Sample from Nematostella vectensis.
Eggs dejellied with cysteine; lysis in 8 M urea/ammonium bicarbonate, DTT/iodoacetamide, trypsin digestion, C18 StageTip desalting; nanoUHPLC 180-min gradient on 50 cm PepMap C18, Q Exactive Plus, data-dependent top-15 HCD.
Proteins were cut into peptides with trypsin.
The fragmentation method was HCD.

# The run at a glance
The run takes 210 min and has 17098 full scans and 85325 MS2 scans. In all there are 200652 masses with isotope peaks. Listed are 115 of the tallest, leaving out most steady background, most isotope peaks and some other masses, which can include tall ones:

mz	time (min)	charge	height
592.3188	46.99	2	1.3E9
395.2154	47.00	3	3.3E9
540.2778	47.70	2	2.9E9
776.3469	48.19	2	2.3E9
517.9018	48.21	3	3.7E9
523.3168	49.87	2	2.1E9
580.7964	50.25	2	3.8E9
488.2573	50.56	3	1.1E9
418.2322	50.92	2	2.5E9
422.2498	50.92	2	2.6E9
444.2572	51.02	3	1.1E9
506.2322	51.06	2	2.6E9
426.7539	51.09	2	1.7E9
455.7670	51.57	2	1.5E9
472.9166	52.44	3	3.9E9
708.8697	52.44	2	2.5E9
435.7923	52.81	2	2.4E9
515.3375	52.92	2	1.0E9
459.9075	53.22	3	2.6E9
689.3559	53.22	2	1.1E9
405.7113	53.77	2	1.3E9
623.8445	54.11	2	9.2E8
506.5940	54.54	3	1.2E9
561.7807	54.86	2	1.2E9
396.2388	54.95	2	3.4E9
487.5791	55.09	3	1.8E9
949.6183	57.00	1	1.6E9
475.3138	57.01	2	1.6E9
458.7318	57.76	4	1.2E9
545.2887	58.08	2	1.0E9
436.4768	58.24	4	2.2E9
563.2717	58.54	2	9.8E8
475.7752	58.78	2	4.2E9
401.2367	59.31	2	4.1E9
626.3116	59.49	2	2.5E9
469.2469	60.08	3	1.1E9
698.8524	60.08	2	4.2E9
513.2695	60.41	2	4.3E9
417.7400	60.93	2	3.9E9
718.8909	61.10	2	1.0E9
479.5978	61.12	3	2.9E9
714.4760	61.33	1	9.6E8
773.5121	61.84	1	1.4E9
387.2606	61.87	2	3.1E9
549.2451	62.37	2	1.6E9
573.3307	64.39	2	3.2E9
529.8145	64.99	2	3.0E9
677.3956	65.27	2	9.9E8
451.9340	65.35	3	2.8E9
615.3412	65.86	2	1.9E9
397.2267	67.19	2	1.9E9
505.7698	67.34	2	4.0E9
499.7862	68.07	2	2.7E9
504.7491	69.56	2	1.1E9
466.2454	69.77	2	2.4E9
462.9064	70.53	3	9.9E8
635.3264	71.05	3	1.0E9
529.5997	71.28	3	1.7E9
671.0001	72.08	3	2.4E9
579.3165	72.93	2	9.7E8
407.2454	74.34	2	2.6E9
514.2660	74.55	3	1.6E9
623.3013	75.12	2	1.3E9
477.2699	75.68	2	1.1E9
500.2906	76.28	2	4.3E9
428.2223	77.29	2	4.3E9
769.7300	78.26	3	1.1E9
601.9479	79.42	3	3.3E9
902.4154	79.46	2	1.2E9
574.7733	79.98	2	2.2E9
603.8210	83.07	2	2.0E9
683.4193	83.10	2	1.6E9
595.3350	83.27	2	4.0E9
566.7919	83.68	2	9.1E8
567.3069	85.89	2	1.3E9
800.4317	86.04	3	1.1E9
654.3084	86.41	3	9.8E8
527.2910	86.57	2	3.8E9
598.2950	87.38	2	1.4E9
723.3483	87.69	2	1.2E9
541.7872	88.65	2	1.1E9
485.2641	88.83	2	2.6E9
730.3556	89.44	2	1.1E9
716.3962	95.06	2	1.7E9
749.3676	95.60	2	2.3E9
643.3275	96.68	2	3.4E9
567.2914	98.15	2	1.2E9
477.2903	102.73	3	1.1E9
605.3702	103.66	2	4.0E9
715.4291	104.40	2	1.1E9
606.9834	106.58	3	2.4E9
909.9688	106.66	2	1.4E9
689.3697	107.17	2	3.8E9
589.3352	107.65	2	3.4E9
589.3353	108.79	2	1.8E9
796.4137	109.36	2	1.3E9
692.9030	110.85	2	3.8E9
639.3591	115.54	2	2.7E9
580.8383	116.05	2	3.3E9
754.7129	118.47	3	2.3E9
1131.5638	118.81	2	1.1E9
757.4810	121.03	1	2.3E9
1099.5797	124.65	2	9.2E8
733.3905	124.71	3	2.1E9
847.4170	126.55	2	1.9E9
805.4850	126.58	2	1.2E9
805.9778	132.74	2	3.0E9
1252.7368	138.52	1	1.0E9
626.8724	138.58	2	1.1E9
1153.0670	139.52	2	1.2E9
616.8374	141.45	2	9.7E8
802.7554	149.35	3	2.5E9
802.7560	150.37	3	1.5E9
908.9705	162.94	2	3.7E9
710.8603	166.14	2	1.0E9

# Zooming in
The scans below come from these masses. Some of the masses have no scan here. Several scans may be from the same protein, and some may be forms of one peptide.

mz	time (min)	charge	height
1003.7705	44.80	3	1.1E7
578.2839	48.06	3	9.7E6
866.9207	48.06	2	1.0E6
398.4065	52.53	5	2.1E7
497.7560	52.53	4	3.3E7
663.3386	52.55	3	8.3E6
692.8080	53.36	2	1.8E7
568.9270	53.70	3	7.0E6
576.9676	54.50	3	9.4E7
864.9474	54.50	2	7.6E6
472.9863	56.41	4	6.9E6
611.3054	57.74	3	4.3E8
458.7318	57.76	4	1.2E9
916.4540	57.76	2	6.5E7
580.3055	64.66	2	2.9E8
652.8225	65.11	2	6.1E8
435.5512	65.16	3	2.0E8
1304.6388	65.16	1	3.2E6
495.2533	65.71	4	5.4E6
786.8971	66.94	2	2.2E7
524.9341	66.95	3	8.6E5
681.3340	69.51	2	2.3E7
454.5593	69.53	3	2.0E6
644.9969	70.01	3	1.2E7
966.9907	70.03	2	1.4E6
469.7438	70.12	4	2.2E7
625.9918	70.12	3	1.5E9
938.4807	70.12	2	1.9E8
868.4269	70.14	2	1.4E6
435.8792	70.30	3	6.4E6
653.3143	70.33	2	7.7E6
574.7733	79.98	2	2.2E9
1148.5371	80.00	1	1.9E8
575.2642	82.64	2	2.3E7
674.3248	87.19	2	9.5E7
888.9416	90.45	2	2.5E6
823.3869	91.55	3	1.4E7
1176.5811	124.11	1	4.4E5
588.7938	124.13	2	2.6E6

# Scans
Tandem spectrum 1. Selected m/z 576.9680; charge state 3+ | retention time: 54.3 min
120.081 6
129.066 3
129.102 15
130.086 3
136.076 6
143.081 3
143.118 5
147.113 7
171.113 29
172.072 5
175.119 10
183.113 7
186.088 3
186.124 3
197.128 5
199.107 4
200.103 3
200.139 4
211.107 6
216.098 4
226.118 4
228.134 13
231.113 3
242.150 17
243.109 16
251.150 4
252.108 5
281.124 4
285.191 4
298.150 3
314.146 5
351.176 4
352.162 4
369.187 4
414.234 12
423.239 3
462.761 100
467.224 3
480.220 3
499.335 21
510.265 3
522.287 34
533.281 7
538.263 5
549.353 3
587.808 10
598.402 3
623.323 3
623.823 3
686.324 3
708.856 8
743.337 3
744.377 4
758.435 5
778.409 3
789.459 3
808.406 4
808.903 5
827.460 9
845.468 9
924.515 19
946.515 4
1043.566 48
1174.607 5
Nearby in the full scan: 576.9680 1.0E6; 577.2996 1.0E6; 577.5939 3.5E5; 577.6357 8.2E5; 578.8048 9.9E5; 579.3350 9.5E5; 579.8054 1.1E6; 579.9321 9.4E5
Annotation: 129.066 (int. GA), 143.081 (int. AA), 143.118 (a2), 171.113 (b2), 172.072 (int. GN), 175.119 (y1), 186.088 (int. NA), 197.128 (int. VP), 199.107 (int. PT), 200.103 (int. GAA), 242.150 (b3), 243.109 (int. AGN), 314.146 (int. AAGN), 414.234 (y7-H2O 2+), 423.239 (y7 2+), 467.224 (b6-NH3), 499.335 (y4), 522.287 (y9 2+), 538.263 (b7-NH3), 587.808 (y10 2+), 598.402 (y5), 623.323 (y11 2+), 623.823 (y11 2+ M+1), 686.324 (b8), 708.856 (y13 2+), 744.377 (y14 2+), 758.435 (y6), 808.406 (y16 2+), 808.903 (y16 2+ M+1), 827.460 (y7-H2O), 845.468 (y7), 946.515 (y8), 1043.566 (y9), 1174.607 (y10)
Putative IDs:
1) LGAAGNAMPTSC(cam)VPVKR | 99%
Source protein: UMOD/GP2/OIT3-like D8C domain-containing protein (NEMVEDRAFT_v1g200164, A7RPI2)

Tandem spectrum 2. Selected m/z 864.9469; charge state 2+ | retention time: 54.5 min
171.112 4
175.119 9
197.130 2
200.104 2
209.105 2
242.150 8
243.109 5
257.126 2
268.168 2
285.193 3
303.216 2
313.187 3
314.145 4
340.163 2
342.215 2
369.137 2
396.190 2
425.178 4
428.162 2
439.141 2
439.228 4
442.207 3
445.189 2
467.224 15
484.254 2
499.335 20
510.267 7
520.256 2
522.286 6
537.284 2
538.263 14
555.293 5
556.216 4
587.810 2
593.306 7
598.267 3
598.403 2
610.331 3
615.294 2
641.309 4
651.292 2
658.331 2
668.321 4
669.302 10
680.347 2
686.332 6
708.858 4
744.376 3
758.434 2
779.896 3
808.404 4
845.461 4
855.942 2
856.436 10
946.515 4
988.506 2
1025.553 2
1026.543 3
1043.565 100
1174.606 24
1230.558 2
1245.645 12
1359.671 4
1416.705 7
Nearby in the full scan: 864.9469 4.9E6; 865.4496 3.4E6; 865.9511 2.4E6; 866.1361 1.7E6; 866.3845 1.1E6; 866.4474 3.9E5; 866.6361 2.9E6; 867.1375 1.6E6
Same neutral mass as scan 1, in a different charge state and at about the same time. Recurring here: that scan's y8, y9, y9 2+, y10, y10 2+, y13 2+, y14 2+ and y16 2+.
Annotation: 171.112 (b2), 175.119 (y1), 197.130 (int. VP), 200.104 (int. GAA), 242.150 (b3), 243.109 (int. AGN), 257.126 (int. GAAG), 285.193 (a4), 303.216 (y2), 313.187 (b4), 314.145 (int. AAGN), 467.224 (b6-NH3), 484.254 (b6), 499.335 (y4), 522.286 (y9 2+), 537.284 (b7-H2O), 538.263 (b7-NH3), 555.293 (b7), 587.810 (y10 2+), 598.403 (y5), 658.331 (a8), 668.321 (b8-H2O), 669.302 (b8-NH3), 680.347 (y12 2+), 686.332 (b8), 708.858 (y13 2+), 744.376 (y14 2+), 758.434 (y6), 779.896 (y15 2+), 808.404 (y16 2+), 845.461 (y7), 855.942 (prec-H2O 2+), 856.436 (prec-NH3 2+), 946.515 (y8), 1025.553 (y9-H2O), 1026.543 (y9-NH3), 1043.565 (y9), 1174.606 (y10), 1230.558 (b13), 1245.645 (y11), 1416.705 (y13)
Putative IDs:
1) LGAAGNAMPTSC(cam)VPVKR | 99%
Source protein: UMOD/GP2/OIT3-like D8C domain-containing protein (NEMVEDRAFT_v1g200164, A7RPI2)

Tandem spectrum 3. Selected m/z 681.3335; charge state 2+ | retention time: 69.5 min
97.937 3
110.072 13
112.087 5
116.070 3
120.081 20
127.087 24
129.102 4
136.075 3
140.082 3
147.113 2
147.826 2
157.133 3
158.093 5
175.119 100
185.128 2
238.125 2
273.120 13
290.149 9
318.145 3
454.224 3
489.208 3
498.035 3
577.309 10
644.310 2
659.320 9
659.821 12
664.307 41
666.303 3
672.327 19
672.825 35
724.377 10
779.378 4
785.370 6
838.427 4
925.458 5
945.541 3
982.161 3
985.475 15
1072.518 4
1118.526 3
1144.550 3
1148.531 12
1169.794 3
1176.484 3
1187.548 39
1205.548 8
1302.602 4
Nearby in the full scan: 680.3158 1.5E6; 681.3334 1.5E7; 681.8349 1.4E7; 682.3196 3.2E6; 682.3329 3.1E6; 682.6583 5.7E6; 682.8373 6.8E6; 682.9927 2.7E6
Annotation: 112.087 (Imm-R-NH3), 120.081 (Imm-F), 136.075 (Imm-Y), 158.093 (y1-NH3), 175.119 (y1), 273.120 (y2-NH3), 290.149 (y2), 454.224 (b7-H2O 2+), 577.309 (b4), 672.327 (prec-H2O 2+), 672.825 (prec-NH3 2+), 724.377 (b5), 785.370 (y6), 838.427 (b6), 925.458 (b7), 985.475 (y8), 1072.518 (b8), 1148.531 (y9), 1187.548 (b9)
Putative IDs:
1) (cam)-RYTVFNSFDR | 45%
Source protein: UMOD/GP2/OIT3-like D8C domain-containing protein (NEMVEDRAFT_v1g200164, A7RPI2), if the peptide is right

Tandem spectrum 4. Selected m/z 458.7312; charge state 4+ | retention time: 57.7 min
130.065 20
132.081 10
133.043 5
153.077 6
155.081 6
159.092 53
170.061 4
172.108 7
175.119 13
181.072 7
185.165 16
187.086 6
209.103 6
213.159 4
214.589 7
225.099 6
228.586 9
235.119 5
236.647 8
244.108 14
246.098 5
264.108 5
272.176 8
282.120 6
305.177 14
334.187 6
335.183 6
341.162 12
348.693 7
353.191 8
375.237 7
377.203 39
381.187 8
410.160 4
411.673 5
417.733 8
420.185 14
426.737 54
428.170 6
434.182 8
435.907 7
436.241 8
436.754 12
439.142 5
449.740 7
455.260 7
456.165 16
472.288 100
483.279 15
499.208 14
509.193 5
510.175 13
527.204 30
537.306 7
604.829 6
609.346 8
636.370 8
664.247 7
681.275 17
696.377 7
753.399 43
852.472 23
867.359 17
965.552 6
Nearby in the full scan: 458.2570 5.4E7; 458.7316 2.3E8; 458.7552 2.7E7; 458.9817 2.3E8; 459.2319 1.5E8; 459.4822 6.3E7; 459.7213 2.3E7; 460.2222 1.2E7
Annotation: 133.043 (a1), 155.081 (int. PG), 159.092 (Imm-W), 175.119 (y1), 185.165 (int. IV-CO), 209.103 (int. HA), 213.159 (int. IV), 225.099 (int. SH), 228.586 (b4 2+), 235.119 (int. HP), 236.647 (y4 2+), 244.108 (int. GW), 264.108 (b5 2+), 282.120 (int. GSH), 305.177 (y5 2+), 341.162 (int. PGW), 348.693 (y6 2+), 375.237 (y3), 377.203 (y7 2+), 381.187 (int. VGSH), 417.733 (y8-H2O 2+), 426.737 (y8 2+), 428.170 (a4), 434.182 (b8 2+), 435.907 (y12 3+), 436.241 (y12 3+ M+1), 455.260 (y4-NH3), 456.165 (b4), 472.288 (y4), 483.279 (y9 2+), 499.208 (a5), 509.193 (b5-H2O), 527.204 (b5), 604.829 (y11 2+), 609.346 (y5), 681.275 (b7), 696.377 (y6), 753.399 (y7), 852.472 (y8), 867.359 (b8), 965.552 (y9)
Putative IDs:
1) C(cam)GTHAPGWIVGSHPSLR | 99%
Source protein: UMOD/GP2/OIT3-like D8C domain-containing protein (NEMVEDRAFT_v1g200164, A7RPI2)

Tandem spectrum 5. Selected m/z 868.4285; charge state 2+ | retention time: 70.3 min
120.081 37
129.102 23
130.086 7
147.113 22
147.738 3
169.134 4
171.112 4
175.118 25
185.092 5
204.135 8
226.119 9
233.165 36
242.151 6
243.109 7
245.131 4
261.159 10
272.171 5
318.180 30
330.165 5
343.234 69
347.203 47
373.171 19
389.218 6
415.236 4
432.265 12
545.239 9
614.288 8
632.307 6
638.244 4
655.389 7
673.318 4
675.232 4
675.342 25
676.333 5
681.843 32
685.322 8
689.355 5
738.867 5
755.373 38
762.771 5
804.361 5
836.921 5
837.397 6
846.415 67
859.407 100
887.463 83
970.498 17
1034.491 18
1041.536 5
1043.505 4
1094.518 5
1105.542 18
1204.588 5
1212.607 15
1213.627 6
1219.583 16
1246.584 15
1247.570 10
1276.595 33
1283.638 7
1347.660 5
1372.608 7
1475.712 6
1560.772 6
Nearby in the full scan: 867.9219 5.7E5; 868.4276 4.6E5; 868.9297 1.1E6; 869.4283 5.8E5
Annotation: 120.081 (Imm-F), 129.102 (y1-H2O), 130.086 (y1-NH3), 147.113 (y1), 171.112 (int. LG), 233.165 (a2), 242.151 (int. LGA), 243.109 (int. AGN), 261.159 (b2), 318.180 (b3), 343.234 (y3), 389.218 (b4), 545.239 (int. PTSC(cam)V), 614.288 (b7-NH3), 685.322 (b8-NH3), 689.355 (y6), 859.407 (prec-H2O 2+), 887.463 (y8), 970.498 (y9-CH4SO), 1034.491 (y9), 1041.536 (y10-CH4SO), 1105.542 (y10), 1212.607 (y12-CH4SO), 1219.583 (y11), 1276.595 (y12), 1283.638 (y13-CH4SO), 1347.660 (y13), 1475.712 (y15)
Putative IDs:
1) FLGAAGNAM(ox)PTSC(cam)VPVK | 99%
Source protein: UMOD/GP2/OIT3-like D8C domain-containing protein (NEMVEDRAFT_v1g200164, A7RPI2)

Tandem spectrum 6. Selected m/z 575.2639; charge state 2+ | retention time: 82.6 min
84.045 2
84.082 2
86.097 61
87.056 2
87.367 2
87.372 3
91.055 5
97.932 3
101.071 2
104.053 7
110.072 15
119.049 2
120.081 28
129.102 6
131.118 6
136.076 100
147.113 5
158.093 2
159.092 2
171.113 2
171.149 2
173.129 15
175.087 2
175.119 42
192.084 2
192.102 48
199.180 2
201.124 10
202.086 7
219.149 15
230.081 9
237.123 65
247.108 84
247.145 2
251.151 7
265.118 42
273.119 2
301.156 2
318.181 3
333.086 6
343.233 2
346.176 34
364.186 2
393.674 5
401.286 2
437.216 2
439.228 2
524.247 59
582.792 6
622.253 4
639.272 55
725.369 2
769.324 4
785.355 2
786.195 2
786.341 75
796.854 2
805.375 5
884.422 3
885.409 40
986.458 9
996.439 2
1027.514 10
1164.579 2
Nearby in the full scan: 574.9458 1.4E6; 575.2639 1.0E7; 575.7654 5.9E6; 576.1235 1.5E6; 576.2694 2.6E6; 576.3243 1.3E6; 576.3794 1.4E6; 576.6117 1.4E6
Annotation: 120.081 (Imm-F), 136.076 (Imm-Y), 158.093 (y1-NH3), 173.129 (int. TV-CO), 175.119 (y1), 201.124 (int. TV), 219.149 (int. VF-CO), 237.123 (a2), 247.108 (b2-H2O), 247.145 (int. VF), 265.118 (b2), 273.119 (y2-NH3), 346.176 (b3-H2O), 364.186 (b3), 393.674 (y6 2+), 437.216 (y3), 524.247 (y4), 622.253 (y5-NH3), 639.272 (y5), 786.341 (y6), 885.409 (y7), 986.458 (y8)
Putative IDs:
1) YTVFN(deam)SFDR | 99%
Source protein: UMOD/GP2/OIT3-like D8C domain-containing protein (NEMVEDRAFT_v1g200164, A7RPI2)

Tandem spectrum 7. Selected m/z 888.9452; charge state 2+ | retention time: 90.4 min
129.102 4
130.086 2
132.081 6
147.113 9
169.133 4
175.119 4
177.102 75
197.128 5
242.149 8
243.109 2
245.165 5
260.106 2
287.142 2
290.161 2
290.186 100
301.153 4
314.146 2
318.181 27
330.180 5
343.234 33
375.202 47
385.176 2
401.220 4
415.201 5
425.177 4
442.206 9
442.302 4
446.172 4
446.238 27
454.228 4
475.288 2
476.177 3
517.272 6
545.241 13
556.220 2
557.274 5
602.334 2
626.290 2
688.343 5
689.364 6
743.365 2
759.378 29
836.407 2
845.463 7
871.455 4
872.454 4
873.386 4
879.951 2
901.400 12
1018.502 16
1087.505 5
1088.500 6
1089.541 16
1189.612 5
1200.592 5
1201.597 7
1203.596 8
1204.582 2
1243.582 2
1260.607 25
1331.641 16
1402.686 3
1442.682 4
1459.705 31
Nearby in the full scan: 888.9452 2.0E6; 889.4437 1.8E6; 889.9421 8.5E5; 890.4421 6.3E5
Relative to scan 5, the neutral mass is about 41.03 Da heavier. Recurring here: scan 5's y1, y3 and y6. Moved by the same mass: scan 5's y11 to 1260.607 (y12 here).
Annotation: 129.102 (y1-H2O), 130.086 (y1-NH3), 147.113 (y1), 169.133 (int. VP-CO), 177.102 (a1), 197.128 (int. VP), 242.149 (int. LGA), 243.109 (int. AGN), 260.106 (int. C(cam)V), 290.186 (a2), 314.146 (int. AAGN), 318.181 (b2), 343.234 (y3), 375.202 (b3), 442.302 (y4), 446.172 (int. PTSC(cam)), 446.238 (b4), 517.272 (b5), 545.241 (int. PTSC(cam)V), 602.334 (y5), 688.343 (b7), 689.364 (y6), 759.378 (b8), 873.386 (b9-NH3), 1018.502 (y9), 1089.541 (y10), 1203.596 (y11), 1243.582 (y12-NH3), 1260.607 (y12), 1331.641 (y13), 1402.686 (y14), 1442.682 (y15-NH3), 1459.705 (y15)
Putative IDs:
1) (cam)-FLGAAGNAMPTSC(cam)VPVK | 70%
Source protein: UMOD/GP2/OIT3-like D8C domain-containing protein (NEMVEDRAFT_v1g200164, A7RPI2), if the peptide is right

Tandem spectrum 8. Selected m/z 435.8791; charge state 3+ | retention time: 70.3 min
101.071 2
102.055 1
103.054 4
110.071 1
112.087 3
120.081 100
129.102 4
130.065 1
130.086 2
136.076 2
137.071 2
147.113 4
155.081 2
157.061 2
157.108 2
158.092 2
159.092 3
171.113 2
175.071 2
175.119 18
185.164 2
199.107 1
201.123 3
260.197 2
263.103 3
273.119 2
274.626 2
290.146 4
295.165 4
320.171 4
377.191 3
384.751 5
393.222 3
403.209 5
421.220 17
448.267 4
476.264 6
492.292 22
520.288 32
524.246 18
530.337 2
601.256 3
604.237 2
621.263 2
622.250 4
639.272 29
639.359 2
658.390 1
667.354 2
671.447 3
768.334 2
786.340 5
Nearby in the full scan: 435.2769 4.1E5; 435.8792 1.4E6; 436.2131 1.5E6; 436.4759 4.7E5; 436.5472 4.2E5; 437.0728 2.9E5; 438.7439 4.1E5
Compared with scan 6, the neutral mass is about 156.10 Da heavier. Recurring here: that scan's y1, y4, y5 and y6. Moved by the same mass: scan 6's b2 to 421.220 (b3 here), b3 to 520.288 (b4 here).
Annotation: 112.087 (Imm-R-NH3), 120.081 (Imm-F), 136.076 (Imm-Y), 157.108 (y1-H2O), 158.092 (y1-NH3), 175.119 (y1), 201.123 (int. TV), 263.103 (int. FN(deam)), 273.119 (y2-NH3), 290.146 (y2), 320.171 (b2), 393.222 (a3), 403.209 (b3-H2O), 421.220 (b3), 492.292 (a4), 520.288 (b4), 524.246 (y4), 621.263 (y5-H2O), 622.250 (y5-NH3), 639.272 (y5), 639.359 (a5), 667.354 (b5), 768.334 (y6-H2O), 786.340 (y6)
Putative IDs:
1) RYTVFN(deam)SFDR | 99%
Source protein: UMOD/GP2/OIT3-like D8C domain-containing protein (NEMVEDRAFT_v1g200164, A7RPI2)

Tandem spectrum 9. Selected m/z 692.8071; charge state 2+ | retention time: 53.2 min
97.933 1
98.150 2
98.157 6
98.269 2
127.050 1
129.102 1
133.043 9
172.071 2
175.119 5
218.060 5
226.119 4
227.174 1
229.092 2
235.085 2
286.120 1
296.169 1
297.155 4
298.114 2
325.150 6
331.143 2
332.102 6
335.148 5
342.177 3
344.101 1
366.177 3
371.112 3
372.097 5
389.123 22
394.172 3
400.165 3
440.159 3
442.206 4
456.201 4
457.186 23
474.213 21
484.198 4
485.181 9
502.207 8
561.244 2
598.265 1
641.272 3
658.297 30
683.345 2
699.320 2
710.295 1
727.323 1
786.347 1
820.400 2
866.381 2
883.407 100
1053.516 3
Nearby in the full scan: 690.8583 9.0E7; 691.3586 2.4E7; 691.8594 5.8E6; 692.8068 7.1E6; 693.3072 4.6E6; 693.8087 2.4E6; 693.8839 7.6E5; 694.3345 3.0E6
Annotation: 133.043 (a1), 172.071 (int. GN), 175.119 (y1), 218.060 (b2), 226.119 (int. PQ), 229.092 (int. GNG), 332.102 (b3), 335.148 (y2), 342.177 (int. GNGI), 371.112 (b4-H2O), 372.097 (b4-NH3), 389.123 (b4), 442.206 (y7 2+), 474.213 (a5), 484.198 (b5-H2O), 485.181 (b5-NH3), 502.207 (b5), 561.244 (y4), 641.272 (y5-NH3), 658.297 (y5), 699.320 (a7), 710.295 (b7-NH3), 727.323 (b7), 786.347 (y6), 866.381 (y7-NH3), 883.407 (y7), 1053.516 (y9)
Putative IDs:
1) C(cam)GNGIPQPPEC(cam)R | 99%
Source protein: UMOD/GP2/OIT3-like D8C domain-containing protein (NEMVEDRAFT_v1g200164, A7RPI2)

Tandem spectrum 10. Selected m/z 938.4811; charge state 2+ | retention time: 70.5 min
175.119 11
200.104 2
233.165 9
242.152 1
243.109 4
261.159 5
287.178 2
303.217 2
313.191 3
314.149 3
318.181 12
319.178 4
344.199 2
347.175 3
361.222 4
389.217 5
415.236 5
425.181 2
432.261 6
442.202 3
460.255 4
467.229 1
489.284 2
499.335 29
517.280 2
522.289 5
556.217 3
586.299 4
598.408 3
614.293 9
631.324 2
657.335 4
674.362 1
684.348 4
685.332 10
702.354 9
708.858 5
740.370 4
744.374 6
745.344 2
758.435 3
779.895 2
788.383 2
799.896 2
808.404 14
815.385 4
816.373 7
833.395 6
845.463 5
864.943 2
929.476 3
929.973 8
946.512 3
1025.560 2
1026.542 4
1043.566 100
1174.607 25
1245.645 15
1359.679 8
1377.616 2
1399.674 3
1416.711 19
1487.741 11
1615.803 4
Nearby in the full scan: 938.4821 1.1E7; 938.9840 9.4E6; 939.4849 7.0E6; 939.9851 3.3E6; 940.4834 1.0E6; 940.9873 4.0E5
Against scan 1, the neutral mass is about 147.07 Da heavier. The peaks in common include scan 1's y7, y8, y9, y9 2+, y10, y13 2+, y14 2+ and y16 2+. Moved by the same mass: scan 1's b2 to 318.181 (b3 here), b3 to 389.217 (b4 here), b8 to 833.395 (b9 here).
Annotation: 175.119 (y1), 200.104 (int. GAA), 233.165 (a2), 242.152 (int. LGA), 243.109 (int. AGN), 261.159 (b2), 303.217 (y2), 318.181 (b3), 361.222 (a4), 389.217 (b4), 432.261 (a5), 460.255 (b5), 489.284 (a6), 499.335 (y4), 517.280 (b6), 522.289 (y9 2+), 598.408 (y5), 614.293 (b7-NH3), 631.324 (b7), 674.362 (a8), 684.348 (b8-H2O), 685.332 (b8-NH3), 702.354 (b8), 708.858 (y13 2+), 744.374 (y14 2+), 758.435 (y6), 779.895 (y15 2+), 799.896 (y16-NH3 2+), 808.404 (y16 2+), 815.385 (b9-H2O), 816.373 (b9-NH3), 833.395 (b9), 845.463 (y7), 864.943 (y17 2+), 929.476 (prec-H2O 2+), 929.973 (prec-NH3 2+), 946.512 (y8), 1025.560 (y9-H2O), 1026.542 (y9-NH3), 1043.566 (y9), 1174.607 (y10), 1245.645 (y11), 1359.679 (y12), 1377.616 (b14), 1399.674 (y13-NH3), 1416.711 (y13), 1487.741 (y14), 1615.803 (y16)
Putative IDs:
1) FLGAAGNAMPTSC(cam)VPVKR | 99%
Source protein: UMOD/GP2/OIT3-like D8C domain-containing protein (NEMVEDRAFT_v1g200164, A7RPI2)

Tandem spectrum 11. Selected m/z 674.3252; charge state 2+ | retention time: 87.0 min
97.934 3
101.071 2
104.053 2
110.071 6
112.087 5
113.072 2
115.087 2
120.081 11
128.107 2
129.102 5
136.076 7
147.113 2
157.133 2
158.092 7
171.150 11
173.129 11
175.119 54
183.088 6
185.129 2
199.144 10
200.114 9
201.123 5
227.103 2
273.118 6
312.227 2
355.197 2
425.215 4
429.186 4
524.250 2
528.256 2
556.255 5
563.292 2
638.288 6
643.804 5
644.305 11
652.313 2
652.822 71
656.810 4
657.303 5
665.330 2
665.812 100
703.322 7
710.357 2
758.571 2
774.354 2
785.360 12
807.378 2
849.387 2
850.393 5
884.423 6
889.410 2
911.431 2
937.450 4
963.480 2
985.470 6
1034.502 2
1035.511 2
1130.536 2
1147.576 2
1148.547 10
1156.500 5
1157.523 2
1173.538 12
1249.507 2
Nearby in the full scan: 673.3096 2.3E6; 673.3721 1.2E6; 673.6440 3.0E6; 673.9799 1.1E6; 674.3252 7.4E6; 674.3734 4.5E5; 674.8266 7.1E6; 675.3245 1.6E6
Annotation: 112.087 (Imm-R-NH3), 120.081 (Imm-F), 136.076 (Imm-Y), 158.092 (y1-NH3), 173.129 (int. TV-CO), 175.119 (y1), 200.114 (b1), 201.123 (int. TV), 273.118 (y2-NH3), 524.250 (y4), 563.292 (b4), 638.288 (y5), 665.330 (prec-H2O 2+), 665.812 (prec-NH3 2+), 710.357 (b5), 785.360 (y6), 807.378 (b6-NH3), 884.423 (y7), 911.431 (b7), 985.470 (y8), 1130.536 (y9-H2O), 1148.547 (y9), 1156.500 (b9-NH3), 1173.538 (b9)
Putative IDs:
1) (carb)-RYTVFNSFDR | 85%
Source protein: UMOD/GP2/OIT3-like D8C domain-containing protein (NEMVEDRAFT_v1g200164, A7RPI2)

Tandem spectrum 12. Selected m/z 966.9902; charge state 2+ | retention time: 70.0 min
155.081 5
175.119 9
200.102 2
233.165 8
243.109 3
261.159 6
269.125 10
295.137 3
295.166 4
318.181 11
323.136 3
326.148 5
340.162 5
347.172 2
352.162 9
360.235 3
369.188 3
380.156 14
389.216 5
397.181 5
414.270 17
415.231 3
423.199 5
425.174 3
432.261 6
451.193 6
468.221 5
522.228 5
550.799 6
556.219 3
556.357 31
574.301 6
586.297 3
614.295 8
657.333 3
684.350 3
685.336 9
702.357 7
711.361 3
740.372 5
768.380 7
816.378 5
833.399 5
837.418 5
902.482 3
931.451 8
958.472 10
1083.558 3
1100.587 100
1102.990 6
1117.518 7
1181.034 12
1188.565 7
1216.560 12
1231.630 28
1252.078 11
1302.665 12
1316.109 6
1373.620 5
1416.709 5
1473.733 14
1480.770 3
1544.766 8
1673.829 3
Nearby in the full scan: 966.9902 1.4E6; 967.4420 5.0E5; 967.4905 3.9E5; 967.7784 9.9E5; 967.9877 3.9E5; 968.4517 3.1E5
Relative to scan 10, the neutral mass is about 57.02 Da heavier. The peaks in common include scan 10's b2, b3, b4, b8, b9 and y1. Shifted by that mass, divided by the ion's charge: scan 10's y2 to 360.235, y4 to 556.357, y7 to 902.482, y9 to 1100.587, y9 2+ to 550.799.
Annotation: 175.119 (y1), 200.102 (int. GAA), 233.165 (a2), 243.109 (int. AGN), 261.159 (b2), 318.181 (b3), 360.235 (y2), 389.216 (b4), 550.799 (y9 2+), 556.357 (y4), 614.295 (b7-NH3), 684.350 (b8-H2O), 685.336 (b8-NH3), 702.357 (b8), 816.378 (b9-NH3), 833.399 (b9), 902.482 (y7), 958.472 (prec-NH3 2+), 1083.558 (y9-NH3), 1100.587 (y9), 1231.630 (y10), 1302.665 (y11), 1416.709 (y12), 1473.733 (y13), 1544.766 (y14)
Putative IDs:
1) FLGAAGNAMPTSC(cam)VPVK(cam)R | 90%
Source protein: UMOD/GP2/OIT3-like D8C domain-containing protein (NEMVEDRAFT_v1g200164, A7RPI2)

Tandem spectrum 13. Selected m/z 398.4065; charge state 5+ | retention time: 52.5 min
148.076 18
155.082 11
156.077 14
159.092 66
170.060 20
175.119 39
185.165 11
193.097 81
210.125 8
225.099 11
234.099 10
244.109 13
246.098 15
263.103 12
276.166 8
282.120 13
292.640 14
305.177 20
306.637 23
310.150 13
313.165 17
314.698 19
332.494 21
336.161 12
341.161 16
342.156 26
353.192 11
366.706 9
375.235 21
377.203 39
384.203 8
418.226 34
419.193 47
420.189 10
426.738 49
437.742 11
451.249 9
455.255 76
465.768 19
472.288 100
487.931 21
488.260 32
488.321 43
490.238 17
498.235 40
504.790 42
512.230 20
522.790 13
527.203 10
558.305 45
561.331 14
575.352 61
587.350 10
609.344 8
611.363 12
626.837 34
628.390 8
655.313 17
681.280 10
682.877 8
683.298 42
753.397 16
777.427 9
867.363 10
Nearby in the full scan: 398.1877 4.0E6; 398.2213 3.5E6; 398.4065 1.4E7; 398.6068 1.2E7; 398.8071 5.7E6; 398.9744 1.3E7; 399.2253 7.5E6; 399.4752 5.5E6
Relative to scan 4, this peptide measures about 156.10 Da heavier. Shared peaks include scan 4's y1, y3, y4, y5, y5 2+, y7, y7 2+ and y8 2+. Moved by the same mass, divided by the ion's charge: scan 4's b4 2+ to 306.637 (b5 2+ here), b5 to 683.298 (b6 here), b5 2+ to 342.156 (b6 2+ here), b8 2+ to 512.230 (b9 2+ here).
Annotation: 155.082 (int. PG), 159.092 (Imm-W), 175.119 (y1), 225.099 (int. SH), 244.109 (int. GW), 282.120 (int. GSH), 305.177 (y5 2+), 306.637 (b5 2+), 310.150 (int. THA), 341.161 (int. PGW), 342.156 (b6 2+), 375.235 (y3), 377.203 (y7 2+), 418.226 (y8-NH3 2+), 419.193 (b8 2+), 426.738 (y8 2+), 455.255 (y4-NH3), 472.288 (y4), 512.230 (b9 2+), 609.344 (y5), 655.313 (a6), 683.298 (b6), 753.397 (y7)
Putative IDs:
1) RC(cam)GTHAPGWIVGSHPSLR | 99%
Source protein: UMOD/GP2/OIT3-like D8C domain-containing protein (NEMVEDRAFT_v1g200164, A7RPI2)

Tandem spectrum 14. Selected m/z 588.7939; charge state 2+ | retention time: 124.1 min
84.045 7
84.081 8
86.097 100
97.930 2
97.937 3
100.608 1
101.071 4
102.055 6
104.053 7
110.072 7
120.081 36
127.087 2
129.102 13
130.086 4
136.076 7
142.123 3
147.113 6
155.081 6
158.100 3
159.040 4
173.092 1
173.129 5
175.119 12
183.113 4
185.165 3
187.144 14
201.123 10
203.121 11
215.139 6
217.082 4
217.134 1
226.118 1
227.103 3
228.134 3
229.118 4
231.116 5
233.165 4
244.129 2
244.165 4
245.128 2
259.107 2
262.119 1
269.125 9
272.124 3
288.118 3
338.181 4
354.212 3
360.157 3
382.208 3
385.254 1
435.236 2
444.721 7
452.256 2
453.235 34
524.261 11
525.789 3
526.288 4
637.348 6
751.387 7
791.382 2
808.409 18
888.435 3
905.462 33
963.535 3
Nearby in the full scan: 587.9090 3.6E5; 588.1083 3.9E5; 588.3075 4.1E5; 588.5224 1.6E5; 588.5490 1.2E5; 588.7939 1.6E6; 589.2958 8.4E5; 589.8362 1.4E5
Annotation: 86.097 (Imm-L/I), 127.087 (int. PG-CO), 136.076 (Imm-Y), 155.081 (int. PG), 159.040 (b1), 175.119 (y1), 228.134 (int. NL), 244.129 (a2), 269.125 (int. PGN), 272.124 (b2), 338.181 (y2), 382.208 (int. LPGN), 444.721 (y7-NH3 2+), 453.235 (y7 2+), 524.261 (y3), 637.348 (y4), 751.387 (y5), 791.382 (y6-NH3), 808.409 (y6), 888.435 (y7-NH3), 905.462 (y7)
Putative IDs:
1) (carb)-DLPGNLWYR | 85%
Source protein: UMOD/GP2/OIT3-like D8C domain-containing protein (NEMVEDRAFT_v1g200164, A7RPI2)

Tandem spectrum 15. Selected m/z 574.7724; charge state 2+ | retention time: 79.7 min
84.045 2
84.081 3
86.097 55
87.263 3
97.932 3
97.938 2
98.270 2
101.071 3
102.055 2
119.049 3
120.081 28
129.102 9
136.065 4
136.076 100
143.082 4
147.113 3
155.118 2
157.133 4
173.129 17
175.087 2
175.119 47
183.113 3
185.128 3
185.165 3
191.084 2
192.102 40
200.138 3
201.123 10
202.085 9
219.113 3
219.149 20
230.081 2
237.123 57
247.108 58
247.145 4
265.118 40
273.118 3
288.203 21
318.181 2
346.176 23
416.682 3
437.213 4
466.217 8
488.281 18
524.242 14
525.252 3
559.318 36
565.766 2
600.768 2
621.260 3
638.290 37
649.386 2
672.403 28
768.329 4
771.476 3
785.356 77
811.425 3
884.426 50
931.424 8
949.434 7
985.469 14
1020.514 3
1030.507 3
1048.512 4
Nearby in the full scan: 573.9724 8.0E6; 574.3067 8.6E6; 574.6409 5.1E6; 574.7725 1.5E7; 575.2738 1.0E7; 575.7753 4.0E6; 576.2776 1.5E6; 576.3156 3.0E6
Against scan 6, this peptide measures about 0.98 Da lighter. Recurring here: that scan's b2, y1, y3 and y4. Shifted by that mass: scan 6's y5 to 638.290, y6 to 785.356, y7 to 884.426, y8 to 985.469.
Annotation: 120.081 (Imm-F), 136.076 (Imm-Y), 173.129 (int. TV-CO), 175.119 (y1), 183.113 (int. TV-H2O), 201.123 (int. TV), 219.149 (int. VF-CO), 237.123 (a2), 247.108 (b2-H2O), 247.145 (int. VF), 265.118 (b2), 273.118 (y2-NH3), 346.176 (b3-H2O), 437.213 (y3), 524.242 (y4), 565.766 (prec-H2O 2+), 621.260 (y5-NH3), 638.290 (y5), 768.329 (y6-NH3), 785.356 (y6), 884.426 (y7), 985.469 (y8)
Putative IDs:
1) YTVFNSFDR | 99%
Source protein: UMOD/GP2/OIT3-like D8C domain-containing protein (NEMVEDRAFT_v1g200164, A7RPI2)

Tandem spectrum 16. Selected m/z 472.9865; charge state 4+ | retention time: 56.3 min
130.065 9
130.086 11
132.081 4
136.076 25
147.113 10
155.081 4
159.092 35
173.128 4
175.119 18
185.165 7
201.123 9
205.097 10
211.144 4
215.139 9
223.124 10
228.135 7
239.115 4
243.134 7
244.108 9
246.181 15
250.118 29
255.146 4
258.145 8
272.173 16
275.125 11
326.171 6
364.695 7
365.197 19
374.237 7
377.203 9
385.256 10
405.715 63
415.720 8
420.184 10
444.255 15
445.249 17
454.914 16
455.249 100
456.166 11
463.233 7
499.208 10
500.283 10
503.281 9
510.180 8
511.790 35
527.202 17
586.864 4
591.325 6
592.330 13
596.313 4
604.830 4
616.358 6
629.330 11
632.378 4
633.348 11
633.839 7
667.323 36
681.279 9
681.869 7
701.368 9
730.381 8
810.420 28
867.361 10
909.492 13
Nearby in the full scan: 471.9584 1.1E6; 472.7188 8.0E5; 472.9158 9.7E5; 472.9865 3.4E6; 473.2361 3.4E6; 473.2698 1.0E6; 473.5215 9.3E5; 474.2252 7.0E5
Against scan 4, the neutral mass is about 57.02 Da heavier. The peaks in common include that scan's b4, b5, b7, b8 and y1. Moved by the same mass, divided by the ion's charge: scan 4's y6 2+ to 377.203, y7 to 810.420, y7 2+ to 405.715, y8 to 909.492, y8 2+ to 455.249.
Annotation: 155.081 (int. PG), 159.092 (Imm-W), 173.128 (int. SL-CO), 175.119 (y1), 201.123 (int. SL), 228.135 (y4-NH3 2+), 239.115 (int. TH), 244.108 (int. GW), 377.203 (y6 2+), 405.715 (y7 2+), 454.914 (y12 3+), 455.249 (y8 2+), 456.166 (b4), 499.208 (a5), 503.281 (y9-NH3 2+), 511.790 (y9 2+), 527.202 (b5), 596.313 (y10-NH3 2+), 604.830 (y10 2+), 633.348 (y11 2+), 681.279 (b7), 681.869 (y12 2+), 810.420 (y7), 867.361 (b8), 909.492 (y8)
Putative IDs:
1) C(cam)GTHAPGWIVGSH(cam)PSLR | 70%
Source protein: UMOD/GP2/OIT3-like D8C domain-containing protein (NEMVEDRAFT_v1g200164, A7RPI2), if the peptide is right

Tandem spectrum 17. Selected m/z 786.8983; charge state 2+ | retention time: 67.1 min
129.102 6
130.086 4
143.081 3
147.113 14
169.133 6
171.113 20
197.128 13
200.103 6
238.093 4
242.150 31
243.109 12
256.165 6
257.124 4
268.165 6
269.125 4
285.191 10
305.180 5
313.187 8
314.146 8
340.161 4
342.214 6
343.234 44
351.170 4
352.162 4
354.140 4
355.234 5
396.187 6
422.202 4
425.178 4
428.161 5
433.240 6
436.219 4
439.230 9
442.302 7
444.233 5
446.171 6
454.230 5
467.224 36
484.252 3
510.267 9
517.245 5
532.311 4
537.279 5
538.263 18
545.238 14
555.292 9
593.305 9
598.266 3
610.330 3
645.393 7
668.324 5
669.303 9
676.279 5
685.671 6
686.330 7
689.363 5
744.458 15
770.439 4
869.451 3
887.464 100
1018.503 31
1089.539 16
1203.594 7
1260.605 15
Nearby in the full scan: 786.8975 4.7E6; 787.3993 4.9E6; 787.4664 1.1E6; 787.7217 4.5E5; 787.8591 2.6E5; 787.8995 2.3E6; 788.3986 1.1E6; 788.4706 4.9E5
Relative to scan 2, the neutral mass is about 156.10 Da lighter. The peaks in common include scan 2's b2, b3, b4, b6, b7 and b8. Shifted by that mass, divided by the ion's charge: that scan's y4 to 343.234 (y3 here), y5 to 442.302 (y4 here), y7 to 689.363 (y6 here), y9 to 887.464 (y8 here), y9 2+ to 444.233 (y8 2+ here).
Annotation: 129.102 (y1-H2O), 130.086 (y1-NH3), 143.081 (int. AA), 147.113 (y1), 169.133 (int. VP-CO), 171.113 (b2), 197.128 (int. VP), 200.103 (int. GAA), 242.150 (b3), 243.109 (int. AGN), 257.124 (int. GAAG), 285.191 (a4), 313.187 (b4), 314.146 (int. AAGN), 343.234 (y3), 442.302 (y4), 444.233 (y8 2+), 446.171 (int. PTSC(cam)), 467.224 (b6-NH3), 484.252 (b6), 537.279 (b7-H2O), 538.263 (b7-NH3), 545.238 (int. PTSC(cam)V), 555.292 (b7), 668.324 (b8-H2O), 669.303 (b8-NH3), 686.330 (b8), 689.363 (y6), 869.451 (y8-H2O), 887.464 (y8), 1018.503 (y9), 1089.539 (y10), 1203.594 (y11), 1260.605 (y12)
Putative IDs:
1) LGAAGNAMPTSC(cam)VPVK | 99%
Source protein: UMOD/GP2/OIT3-like D8C domain-containing protein (NEMVEDRAFT_v1g200164, A7RPI2)

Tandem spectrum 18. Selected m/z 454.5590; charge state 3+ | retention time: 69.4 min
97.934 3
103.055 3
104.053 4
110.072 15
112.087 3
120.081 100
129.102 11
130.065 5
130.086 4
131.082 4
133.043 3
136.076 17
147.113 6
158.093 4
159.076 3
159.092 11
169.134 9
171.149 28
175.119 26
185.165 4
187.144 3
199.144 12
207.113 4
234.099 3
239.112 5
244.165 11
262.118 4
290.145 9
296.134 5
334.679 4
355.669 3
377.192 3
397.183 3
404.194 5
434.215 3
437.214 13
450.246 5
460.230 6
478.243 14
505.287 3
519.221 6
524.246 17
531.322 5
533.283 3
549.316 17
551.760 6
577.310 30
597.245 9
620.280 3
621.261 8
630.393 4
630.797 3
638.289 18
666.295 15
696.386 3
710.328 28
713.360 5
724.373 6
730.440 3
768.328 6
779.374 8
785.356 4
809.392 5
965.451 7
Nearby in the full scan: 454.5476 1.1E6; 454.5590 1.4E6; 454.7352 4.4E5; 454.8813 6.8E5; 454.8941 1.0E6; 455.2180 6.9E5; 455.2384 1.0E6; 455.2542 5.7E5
Against scan 11, the neutral mass is about 14.02 Da heavier. The peaks in common include scan 11's y1, y4, y5 and y6. Moved by the same mass: scan 11's b4 to 577.310, b5 to 724.373.
Annotation: 112.087 (Imm-R-NH3), 120.081 (Imm-F), 136.076 (Imm-Y), 158.093 (y1-NH3), 175.119 (y1), 262.118 (int. FN), 290.145 (y2), 377.192 (b2), 437.214 (y3), 450.246 (a3), 460.230 (b3-H2O), 478.243 (b3), 524.246 (y4), 549.316 (a4), 577.310 (b4), 620.280 (y5-H2O), 621.261 (y5-NH3), 638.289 (y5), 696.386 (a5), 724.373 (b5), 768.328 (y6-NH3), 785.356 (y6)
Putative IDs:
1) (cam)-RYTVFNSFDR | 70%
Source protein: UMOD/GP2/OIT3-like D8C domain-containing protein (NEMVEDRAFT_v1g200164, A7RPI2), if the peptide is right

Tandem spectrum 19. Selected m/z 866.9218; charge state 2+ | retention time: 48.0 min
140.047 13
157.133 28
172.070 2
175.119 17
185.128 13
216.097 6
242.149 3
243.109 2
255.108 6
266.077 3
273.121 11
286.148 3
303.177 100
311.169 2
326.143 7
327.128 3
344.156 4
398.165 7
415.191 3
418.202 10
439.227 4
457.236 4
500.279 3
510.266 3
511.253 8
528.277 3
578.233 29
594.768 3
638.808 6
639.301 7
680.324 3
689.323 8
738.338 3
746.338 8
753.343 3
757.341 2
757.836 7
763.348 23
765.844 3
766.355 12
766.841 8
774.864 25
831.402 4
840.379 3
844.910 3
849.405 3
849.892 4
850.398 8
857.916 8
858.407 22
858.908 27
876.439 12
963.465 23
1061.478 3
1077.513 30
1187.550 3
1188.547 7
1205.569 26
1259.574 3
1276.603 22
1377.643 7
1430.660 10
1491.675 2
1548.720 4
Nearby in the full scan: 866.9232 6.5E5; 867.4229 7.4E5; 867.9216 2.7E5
Annotation: 157.133 (a2), 172.070 (int. GN), 175.119 (y1), 185.128 (b2), 216.097 (int. NT), 242.149 (b3), 243.109 (int. QN), 255.108 (int. GNT-H2O), 273.121 (int. GNT), 286.148 (y2-NH3), 303.177 (y2), 344.156 (int. GNTA), 415.191 (int. NTAQ), 418.202 (y3), 439.227 (b5-H2O), 457.236 (b5), 500.279 (a6), 510.266 (b6-H2O), 511.253 (b6-NH3), 528.277 (b6), 578.233 (y4), 594.768 (y9-NH3 2+), 638.808 (y10 2+), 639.301 (b7-NH3), 680.324 (y11-H2O 2+), 689.323 (y11 2+), 746.338 (y12 2+), 753.343 (b8-NH3), 763.348 (y5), 765.844 (y13-H2O 2+), 766.355 (y13-NH3 2+), 774.864 (y13 2+), 831.402 (y14 2+), 840.379 (b9-NH3), 857.916 (prec-H2O 2+), 858.407 (prec-NH3 2+), 858.908 (prec-NH3 2+ M+1), 876.439 (y6), 963.465 (y7), 1077.513 (y8), 1187.550 (y9-H2O), 1188.547 (y9-NH3), 1205.569 (y9), 1259.574 (y10-NH3), 1276.603 (y10), 1377.643 (y11), 1430.660 (b13), 1491.675 (y12), 1548.720 (y13)
Putative IDs:
1) AIGNTAQNSLK(cam)C(cam)DQR | 90%
Source protein: UMOD/GP2/OIT3-like D8C domain-containing protein (NEMVEDRAFT_v1g200164, A7RPI2)

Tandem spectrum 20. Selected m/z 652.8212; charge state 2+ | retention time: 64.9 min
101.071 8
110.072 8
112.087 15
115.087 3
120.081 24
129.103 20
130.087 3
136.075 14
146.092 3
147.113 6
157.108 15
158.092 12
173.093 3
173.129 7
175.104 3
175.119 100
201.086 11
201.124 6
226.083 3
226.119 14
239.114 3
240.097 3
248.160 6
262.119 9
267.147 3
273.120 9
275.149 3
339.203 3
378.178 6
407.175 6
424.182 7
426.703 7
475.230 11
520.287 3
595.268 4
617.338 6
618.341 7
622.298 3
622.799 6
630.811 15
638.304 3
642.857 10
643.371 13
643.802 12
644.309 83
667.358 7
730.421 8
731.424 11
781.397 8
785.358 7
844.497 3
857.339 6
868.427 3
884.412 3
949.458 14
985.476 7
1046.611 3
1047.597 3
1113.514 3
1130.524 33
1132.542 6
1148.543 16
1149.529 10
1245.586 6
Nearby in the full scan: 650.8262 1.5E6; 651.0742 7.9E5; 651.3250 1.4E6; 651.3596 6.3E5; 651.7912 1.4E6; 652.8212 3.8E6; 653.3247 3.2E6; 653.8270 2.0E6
Compared with scan 8, this peptide measures about 0.99 Da lighter. The peaks in common include scan 8's b4, b5 and y1. Moved by the same mass: scan 8's y6 to 785.358.
Annotation: 112.087 (Imm-R-NH3), 120.081 (Imm-F), 136.075 (Imm-Y), 157.108 (y1-H2O), 158.092 (y1-NH3), 173.129 (int. TV-CO), 175.119 (y1), 201.124 (int. TV), 262.119 (int. FN), 273.120 (y2-NH3), 520.287 (b4), 644.309 (prec-NH3 2+), 667.358 (b5), 781.397 (b6), 785.358 (y6), 868.427 (b7), 884.412 (y7), 985.476 (y8), 1113.514 (b9-NH3), 1130.524 (b9), 1148.543 (y9)
Putative IDs:
1) RYTVFNSFDR | 99%
Source protein: UMOD/GP2/OIT3-like D8C domain-containing protein (NEMVEDRAFT_v1g200164, A7RPI2)

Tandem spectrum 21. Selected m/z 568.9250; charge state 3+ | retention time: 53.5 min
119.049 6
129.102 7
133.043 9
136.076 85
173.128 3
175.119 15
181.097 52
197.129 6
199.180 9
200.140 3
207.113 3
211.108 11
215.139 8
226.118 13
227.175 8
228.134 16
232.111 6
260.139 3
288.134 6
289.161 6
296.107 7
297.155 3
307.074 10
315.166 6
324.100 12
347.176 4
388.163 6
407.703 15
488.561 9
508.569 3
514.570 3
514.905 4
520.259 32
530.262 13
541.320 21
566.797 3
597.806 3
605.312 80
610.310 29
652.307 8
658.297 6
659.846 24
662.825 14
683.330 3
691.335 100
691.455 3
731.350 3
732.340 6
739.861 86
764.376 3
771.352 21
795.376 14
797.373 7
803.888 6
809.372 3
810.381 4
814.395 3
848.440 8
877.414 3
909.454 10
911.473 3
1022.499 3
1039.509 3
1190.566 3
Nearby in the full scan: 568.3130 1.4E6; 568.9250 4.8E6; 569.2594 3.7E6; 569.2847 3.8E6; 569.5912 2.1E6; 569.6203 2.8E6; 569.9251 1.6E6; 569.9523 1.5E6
Annotation: 133.043 (Imm-C(cam)), 136.076 (Imm-Y), 175.119 (y1), 226.118 (int. PQ), 296.107 (a2), 324.100 (b2), 407.703 (y6 2+), 514.570 (y13 3+), 514.905 (y13 3+ M+1), 520.259 (y8 2+), 605.312 (y10 2+), 662.825 (y11 2+), 691.335 (y12 2+), 771.352 (y13 2+), 797.373 (y6-NH3), 814.395 (y6), 1039.509 (y8)
Putative IDs:
1) YC(cam)GN(deam)GIPQPPEC(cam)RR | 99%
Source protein: UMOD/GP2/OIT3-like D8C domain-containing protein (NEMVEDRAFT_v1g200164, A7RPI2)

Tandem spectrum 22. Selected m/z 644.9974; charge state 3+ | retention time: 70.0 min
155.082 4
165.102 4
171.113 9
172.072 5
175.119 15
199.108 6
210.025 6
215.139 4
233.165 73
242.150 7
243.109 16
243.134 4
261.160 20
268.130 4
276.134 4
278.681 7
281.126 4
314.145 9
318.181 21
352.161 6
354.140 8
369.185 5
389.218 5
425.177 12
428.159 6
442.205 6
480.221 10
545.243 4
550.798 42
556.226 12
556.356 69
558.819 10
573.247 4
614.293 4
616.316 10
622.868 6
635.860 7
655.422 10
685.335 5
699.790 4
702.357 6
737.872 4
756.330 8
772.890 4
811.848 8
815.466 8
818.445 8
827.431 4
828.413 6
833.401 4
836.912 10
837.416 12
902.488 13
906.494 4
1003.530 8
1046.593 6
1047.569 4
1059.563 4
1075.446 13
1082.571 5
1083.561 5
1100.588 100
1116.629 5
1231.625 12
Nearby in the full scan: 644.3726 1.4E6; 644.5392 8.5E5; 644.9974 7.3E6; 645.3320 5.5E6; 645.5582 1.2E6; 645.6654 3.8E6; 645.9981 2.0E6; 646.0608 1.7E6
The same neutral mass as scan 12, in a different charge state and at about the same time. The peaks in common include scan 12's b8, b9, y1, y4, y7, y9, y9 2+ and y10.
Annotation: 171.113 (int. LG), 172.072 (int. GN), 175.119 (y1), 199.108 (int. PT), 233.165 (a2), 242.150 (int. LGA), 243.109 (int. AGN), 261.160 (b2), 278.681 (y4 2+), 314.145 (int. AAGN), 318.181 (b3), 389.218 (b4), 545.243 (int. PTSC(cam)V), 550.798 (y9 2+), 556.356 (y4), 614.293 (b7-NH3), 616.316 (y10 2+), 655.422 (y5), 685.335 (b8-NH3), 702.357 (b8), 772.890 (y14 2+), 833.401 (b9), 836.912 (y16 2+), 837.416 (y16 2+ M+1), 902.488 (y7), 1003.530 (y8), 1082.571 (y9-H2O), 1083.561 (y9-NH3), 1100.588 (y9), 1231.625 (y10)
Putative IDs:
1) FLGAAGNAMPTSC(cam)VPVK(cam)R | 70%
Source protein: UMOD/GP2/OIT3-like D8C domain-containing protein (NEMVEDRAFT_v1g200164, A7RPI2), if the peptide is right

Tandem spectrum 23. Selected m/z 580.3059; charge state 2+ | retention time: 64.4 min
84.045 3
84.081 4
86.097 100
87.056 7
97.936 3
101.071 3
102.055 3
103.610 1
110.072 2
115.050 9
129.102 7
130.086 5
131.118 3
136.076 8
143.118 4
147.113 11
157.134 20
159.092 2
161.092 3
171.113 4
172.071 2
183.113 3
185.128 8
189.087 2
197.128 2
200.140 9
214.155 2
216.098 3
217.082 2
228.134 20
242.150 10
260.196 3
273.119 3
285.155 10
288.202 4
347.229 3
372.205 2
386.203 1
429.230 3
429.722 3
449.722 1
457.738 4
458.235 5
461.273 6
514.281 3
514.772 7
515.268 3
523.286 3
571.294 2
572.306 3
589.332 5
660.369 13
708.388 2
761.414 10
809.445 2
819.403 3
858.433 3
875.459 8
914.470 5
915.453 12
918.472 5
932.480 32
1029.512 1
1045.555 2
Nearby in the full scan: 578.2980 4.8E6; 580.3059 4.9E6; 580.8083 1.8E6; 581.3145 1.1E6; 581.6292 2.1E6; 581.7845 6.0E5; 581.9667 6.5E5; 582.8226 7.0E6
Annotation: 84.045 (Imm-Q-NH3), 84.081 (Imm-K-NH3), 86.097 (Imm-L/I), 87.056 (a1), 101.071 (Imm-Q), 115.050 (b1), 129.102 (y1-H2O), 130.086 (y1-NH3), 143.118 (int. IG-CO), 147.113 (y1), 171.113 (int. IG), 172.071 (int. GN), 200.140 (a2), 216.098 (int. NT), 228.134 (b2), 260.196 (y2), 273.119 (int. GNT), 285.155 (b3), 347.229 (y3), 372.205 (y7-H2O 2+), 386.203 (int. IGNT), 429.230 (y8-H2O 2+), 429.722 (y8-NH3 2+), 457.738 (y9-H2O 2+), 458.235 (y9-NH3 2+), 461.273 (y4), 514.281 (y10-H2O 2+), 514.772 (y10-NH3 2+), 523.286 (y10 2+), 572.306 (y5-NH3), 589.332 (y5), 660.369 (y6), 761.414 (y7), 858.433 (y8-NH3), 875.459 (y8), 914.470 (y9-H2O), 915.453 (y9-NH3), 932.480 (y9), 1045.555 (y10)
Putative IDs:
1) (carb)-AIGNTAQNSLK | 80%
Source protein: UMOD/GP2/OIT3-like D8C domain-containing protein (NEMVEDRAFT_v1g200164, A7RPI2), if the peptide is right

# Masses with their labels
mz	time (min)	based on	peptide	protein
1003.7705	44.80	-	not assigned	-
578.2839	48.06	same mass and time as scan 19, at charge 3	AIGNTAQNSLK(cam)C(cam)DQR	UMOD/GP2/OIT3-like D8C domain-containing protein (A7RPI2)
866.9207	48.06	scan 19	AIGNTAQNSLK(cam)C(cam)DQR	UMOD/GP2/OIT3-like D8C domain-containing protein (A7RPI2)
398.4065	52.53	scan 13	RC(cam)GTHAPGWIVGSHPSLR	UMOD/GP2/OIT3-like D8C domain-containing protein (A7RPI2)
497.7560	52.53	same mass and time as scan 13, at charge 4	RC(cam)GTHAPGWIVGSHPSLR	UMOD/GP2/OIT3-like D8C domain-containing protein (A7RPI2)
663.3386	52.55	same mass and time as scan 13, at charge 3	RC(cam)GTHAPGWIVGSHPSLR	UMOD/GP2/OIT3-like D8C domain-containing protein (A7RPI2)
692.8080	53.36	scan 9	C(cam)GNGIPQPPEC(cam)R	UMOD/GP2/OIT3-like D8C domain-containing protein (A7RPI2)
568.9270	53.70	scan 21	YC(cam)GN(deam)GIPQPPEC(cam)RR	UMOD/GP2/OIT3-like D8C domain-containing protein (A7RPI2)
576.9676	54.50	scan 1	LGAAGNAMPTSC(cam)VPVKR	UMOD/GP2/OIT3-like D8C domain-containing protein (A7RPI2)
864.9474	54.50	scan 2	LGAAGNAMPTSC(cam)VPVKR	UMOD/GP2/OIT3-like D8C domain-containing protein (A7RPI2)
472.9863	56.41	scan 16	C(cam)GTHAPGWIVGSH(cam)PSLR (uncertain)	UMOD/GP2/OIT3-like D8C domain-containing protein (A7RPI2), if the peptide is right
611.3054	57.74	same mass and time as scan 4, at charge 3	C(cam)GTHAPGWIVGSHPSLR	UMOD/GP2/OIT3-like D8C domain-containing protein (A7RPI2)
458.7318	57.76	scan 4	C(cam)GTHAPGWIVGSHPSLR	UMOD/GP2/OIT3-like D8C domain-containing protein (A7RPI2)
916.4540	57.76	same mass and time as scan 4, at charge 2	C(cam)GTHAPGWIVGSHPSLR	UMOD/GP2/OIT3-like D8C domain-containing protein (A7RPI2)
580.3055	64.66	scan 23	(carb)-AIGNTAQNSLK (uncertain)	UMOD/GP2/OIT3-like D8C domain-containing protein (A7RPI2), if the peptide is right
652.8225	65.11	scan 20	RYTVFNSFDR	UMOD/GP2/OIT3-like D8C domain-containing protein (A7RPI2)
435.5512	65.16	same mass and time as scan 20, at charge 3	RYTVFNSFDR	UMOD/GP2/OIT3-like D8C domain-containing protein (A7RPI2)
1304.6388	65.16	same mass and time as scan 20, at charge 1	RYTVFNSFDR	UMOD/GP2/OIT3-like D8C domain-containing protein (A7RPI2)
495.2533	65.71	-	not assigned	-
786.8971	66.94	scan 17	LGAAGNAMPTSC(cam)VPVK	UMOD/GP2/OIT3-like D8C domain-containing protein (A7RPI2)
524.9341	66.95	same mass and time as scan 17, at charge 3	LGAAGNAMPTSC(cam)VPVK	UMOD/GP2/OIT3-like D8C domain-containing protein (A7RPI2)
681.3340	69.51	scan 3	(cam)-RYTVFNSFDR (only a guess)	UMOD/GP2/OIT3-like D8C domain-containing protein (A7RPI2), if the peptide is right
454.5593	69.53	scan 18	(cam)-RYTVFNSFDR (uncertain)	UMOD/GP2/OIT3-like D8C domain-containing protein (A7RPI2), if the peptide is right
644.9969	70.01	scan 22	FLGAAGNAMPTSC(cam)VPVK(cam)R (uncertain)	UMOD/GP2/OIT3-like D8C domain-containing protein (A7RPI2), if the peptide is right
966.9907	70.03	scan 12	FLGAAGNAMPTSC(cam)VPVK(cam)R	UMOD/GP2/OIT3-like D8C domain-containing protein (A7RPI2)
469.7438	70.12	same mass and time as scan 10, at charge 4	FLGAAGNAMPTSC(cam)VPVKR	UMOD/GP2/OIT3-like D8C domain-containing protein (A7RPI2)
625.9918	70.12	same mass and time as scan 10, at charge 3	FLGAAGNAMPTSC(cam)VPVKR	UMOD/GP2/OIT3-like D8C domain-containing protein (A7RPI2)
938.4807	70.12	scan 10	FLGAAGNAMPTSC(cam)VPVKR	UMOD/GP2/OIT3-like D8C domain-containing protein (A7RPI2)
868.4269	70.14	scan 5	FLGAAGNAM(ox)PTSC(cam)VPVK	UMOD/GP2/OIT3-like D8C domain-containing protein (A7RPI2)
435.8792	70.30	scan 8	RYTVFN(deam)SFDR	UMOD/GP2/OIT3-like D8C domain-containing protein (A7RPI2)
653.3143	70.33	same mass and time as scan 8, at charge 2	RYTVFN(deam)SFDR	UMOD/GP2/OIT3-like D8C domain-containing protein (A7RPI2)
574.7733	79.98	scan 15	YTVFNSFDR	UMOD/GP2/OIT3-like D8C domain-containing protein (A7RPI2)
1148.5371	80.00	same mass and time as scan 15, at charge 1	YTVFNSFDR	UMOD/GP2/OIT3-like D8C domain-containing protein (A7RPI2)
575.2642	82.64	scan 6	YTVFN(deam)SFDR	UMOD/GP2/OIT3-like D8C domain-containing protein (A7RPI2)
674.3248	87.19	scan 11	(carb)-RYTVFNSFDR	UMOD/GP2/OIT3-like D8C domain-containing protein (A7RPI2)
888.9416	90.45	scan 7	(cam)-FLGAAGNAMPTSC(cam)VPVK (uncertain)	UMOD/GP2/OIT3-like D8C domain-containing protein (A7RPI2), if the peptide is right
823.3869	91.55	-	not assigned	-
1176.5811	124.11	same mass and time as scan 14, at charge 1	(carb)-DLPGNLWYR	UMOD/GP2/OIT3-like D8C domain-containing protein (A7RPI2)
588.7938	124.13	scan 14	(carb)-DLPGNLWYR	UMOD/GP2/OIT3-like D8C domain-containing protein (A7RPI2)

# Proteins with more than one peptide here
- Scans 1, 2, 4, 5, 6, 8, 9, 10, 11, 12, 13, 14, 15, 17, 19, 20 and 21: 12 peptides of UMOD/GP2/OIT3-like D8C domain-containing protein (NEMVEDRAFT_v1g200164, A7RPI2). These scans cover residues 245-326 of its 507 residues. Scans 3, 7, 16, 18, 22 and 23 may belong here too.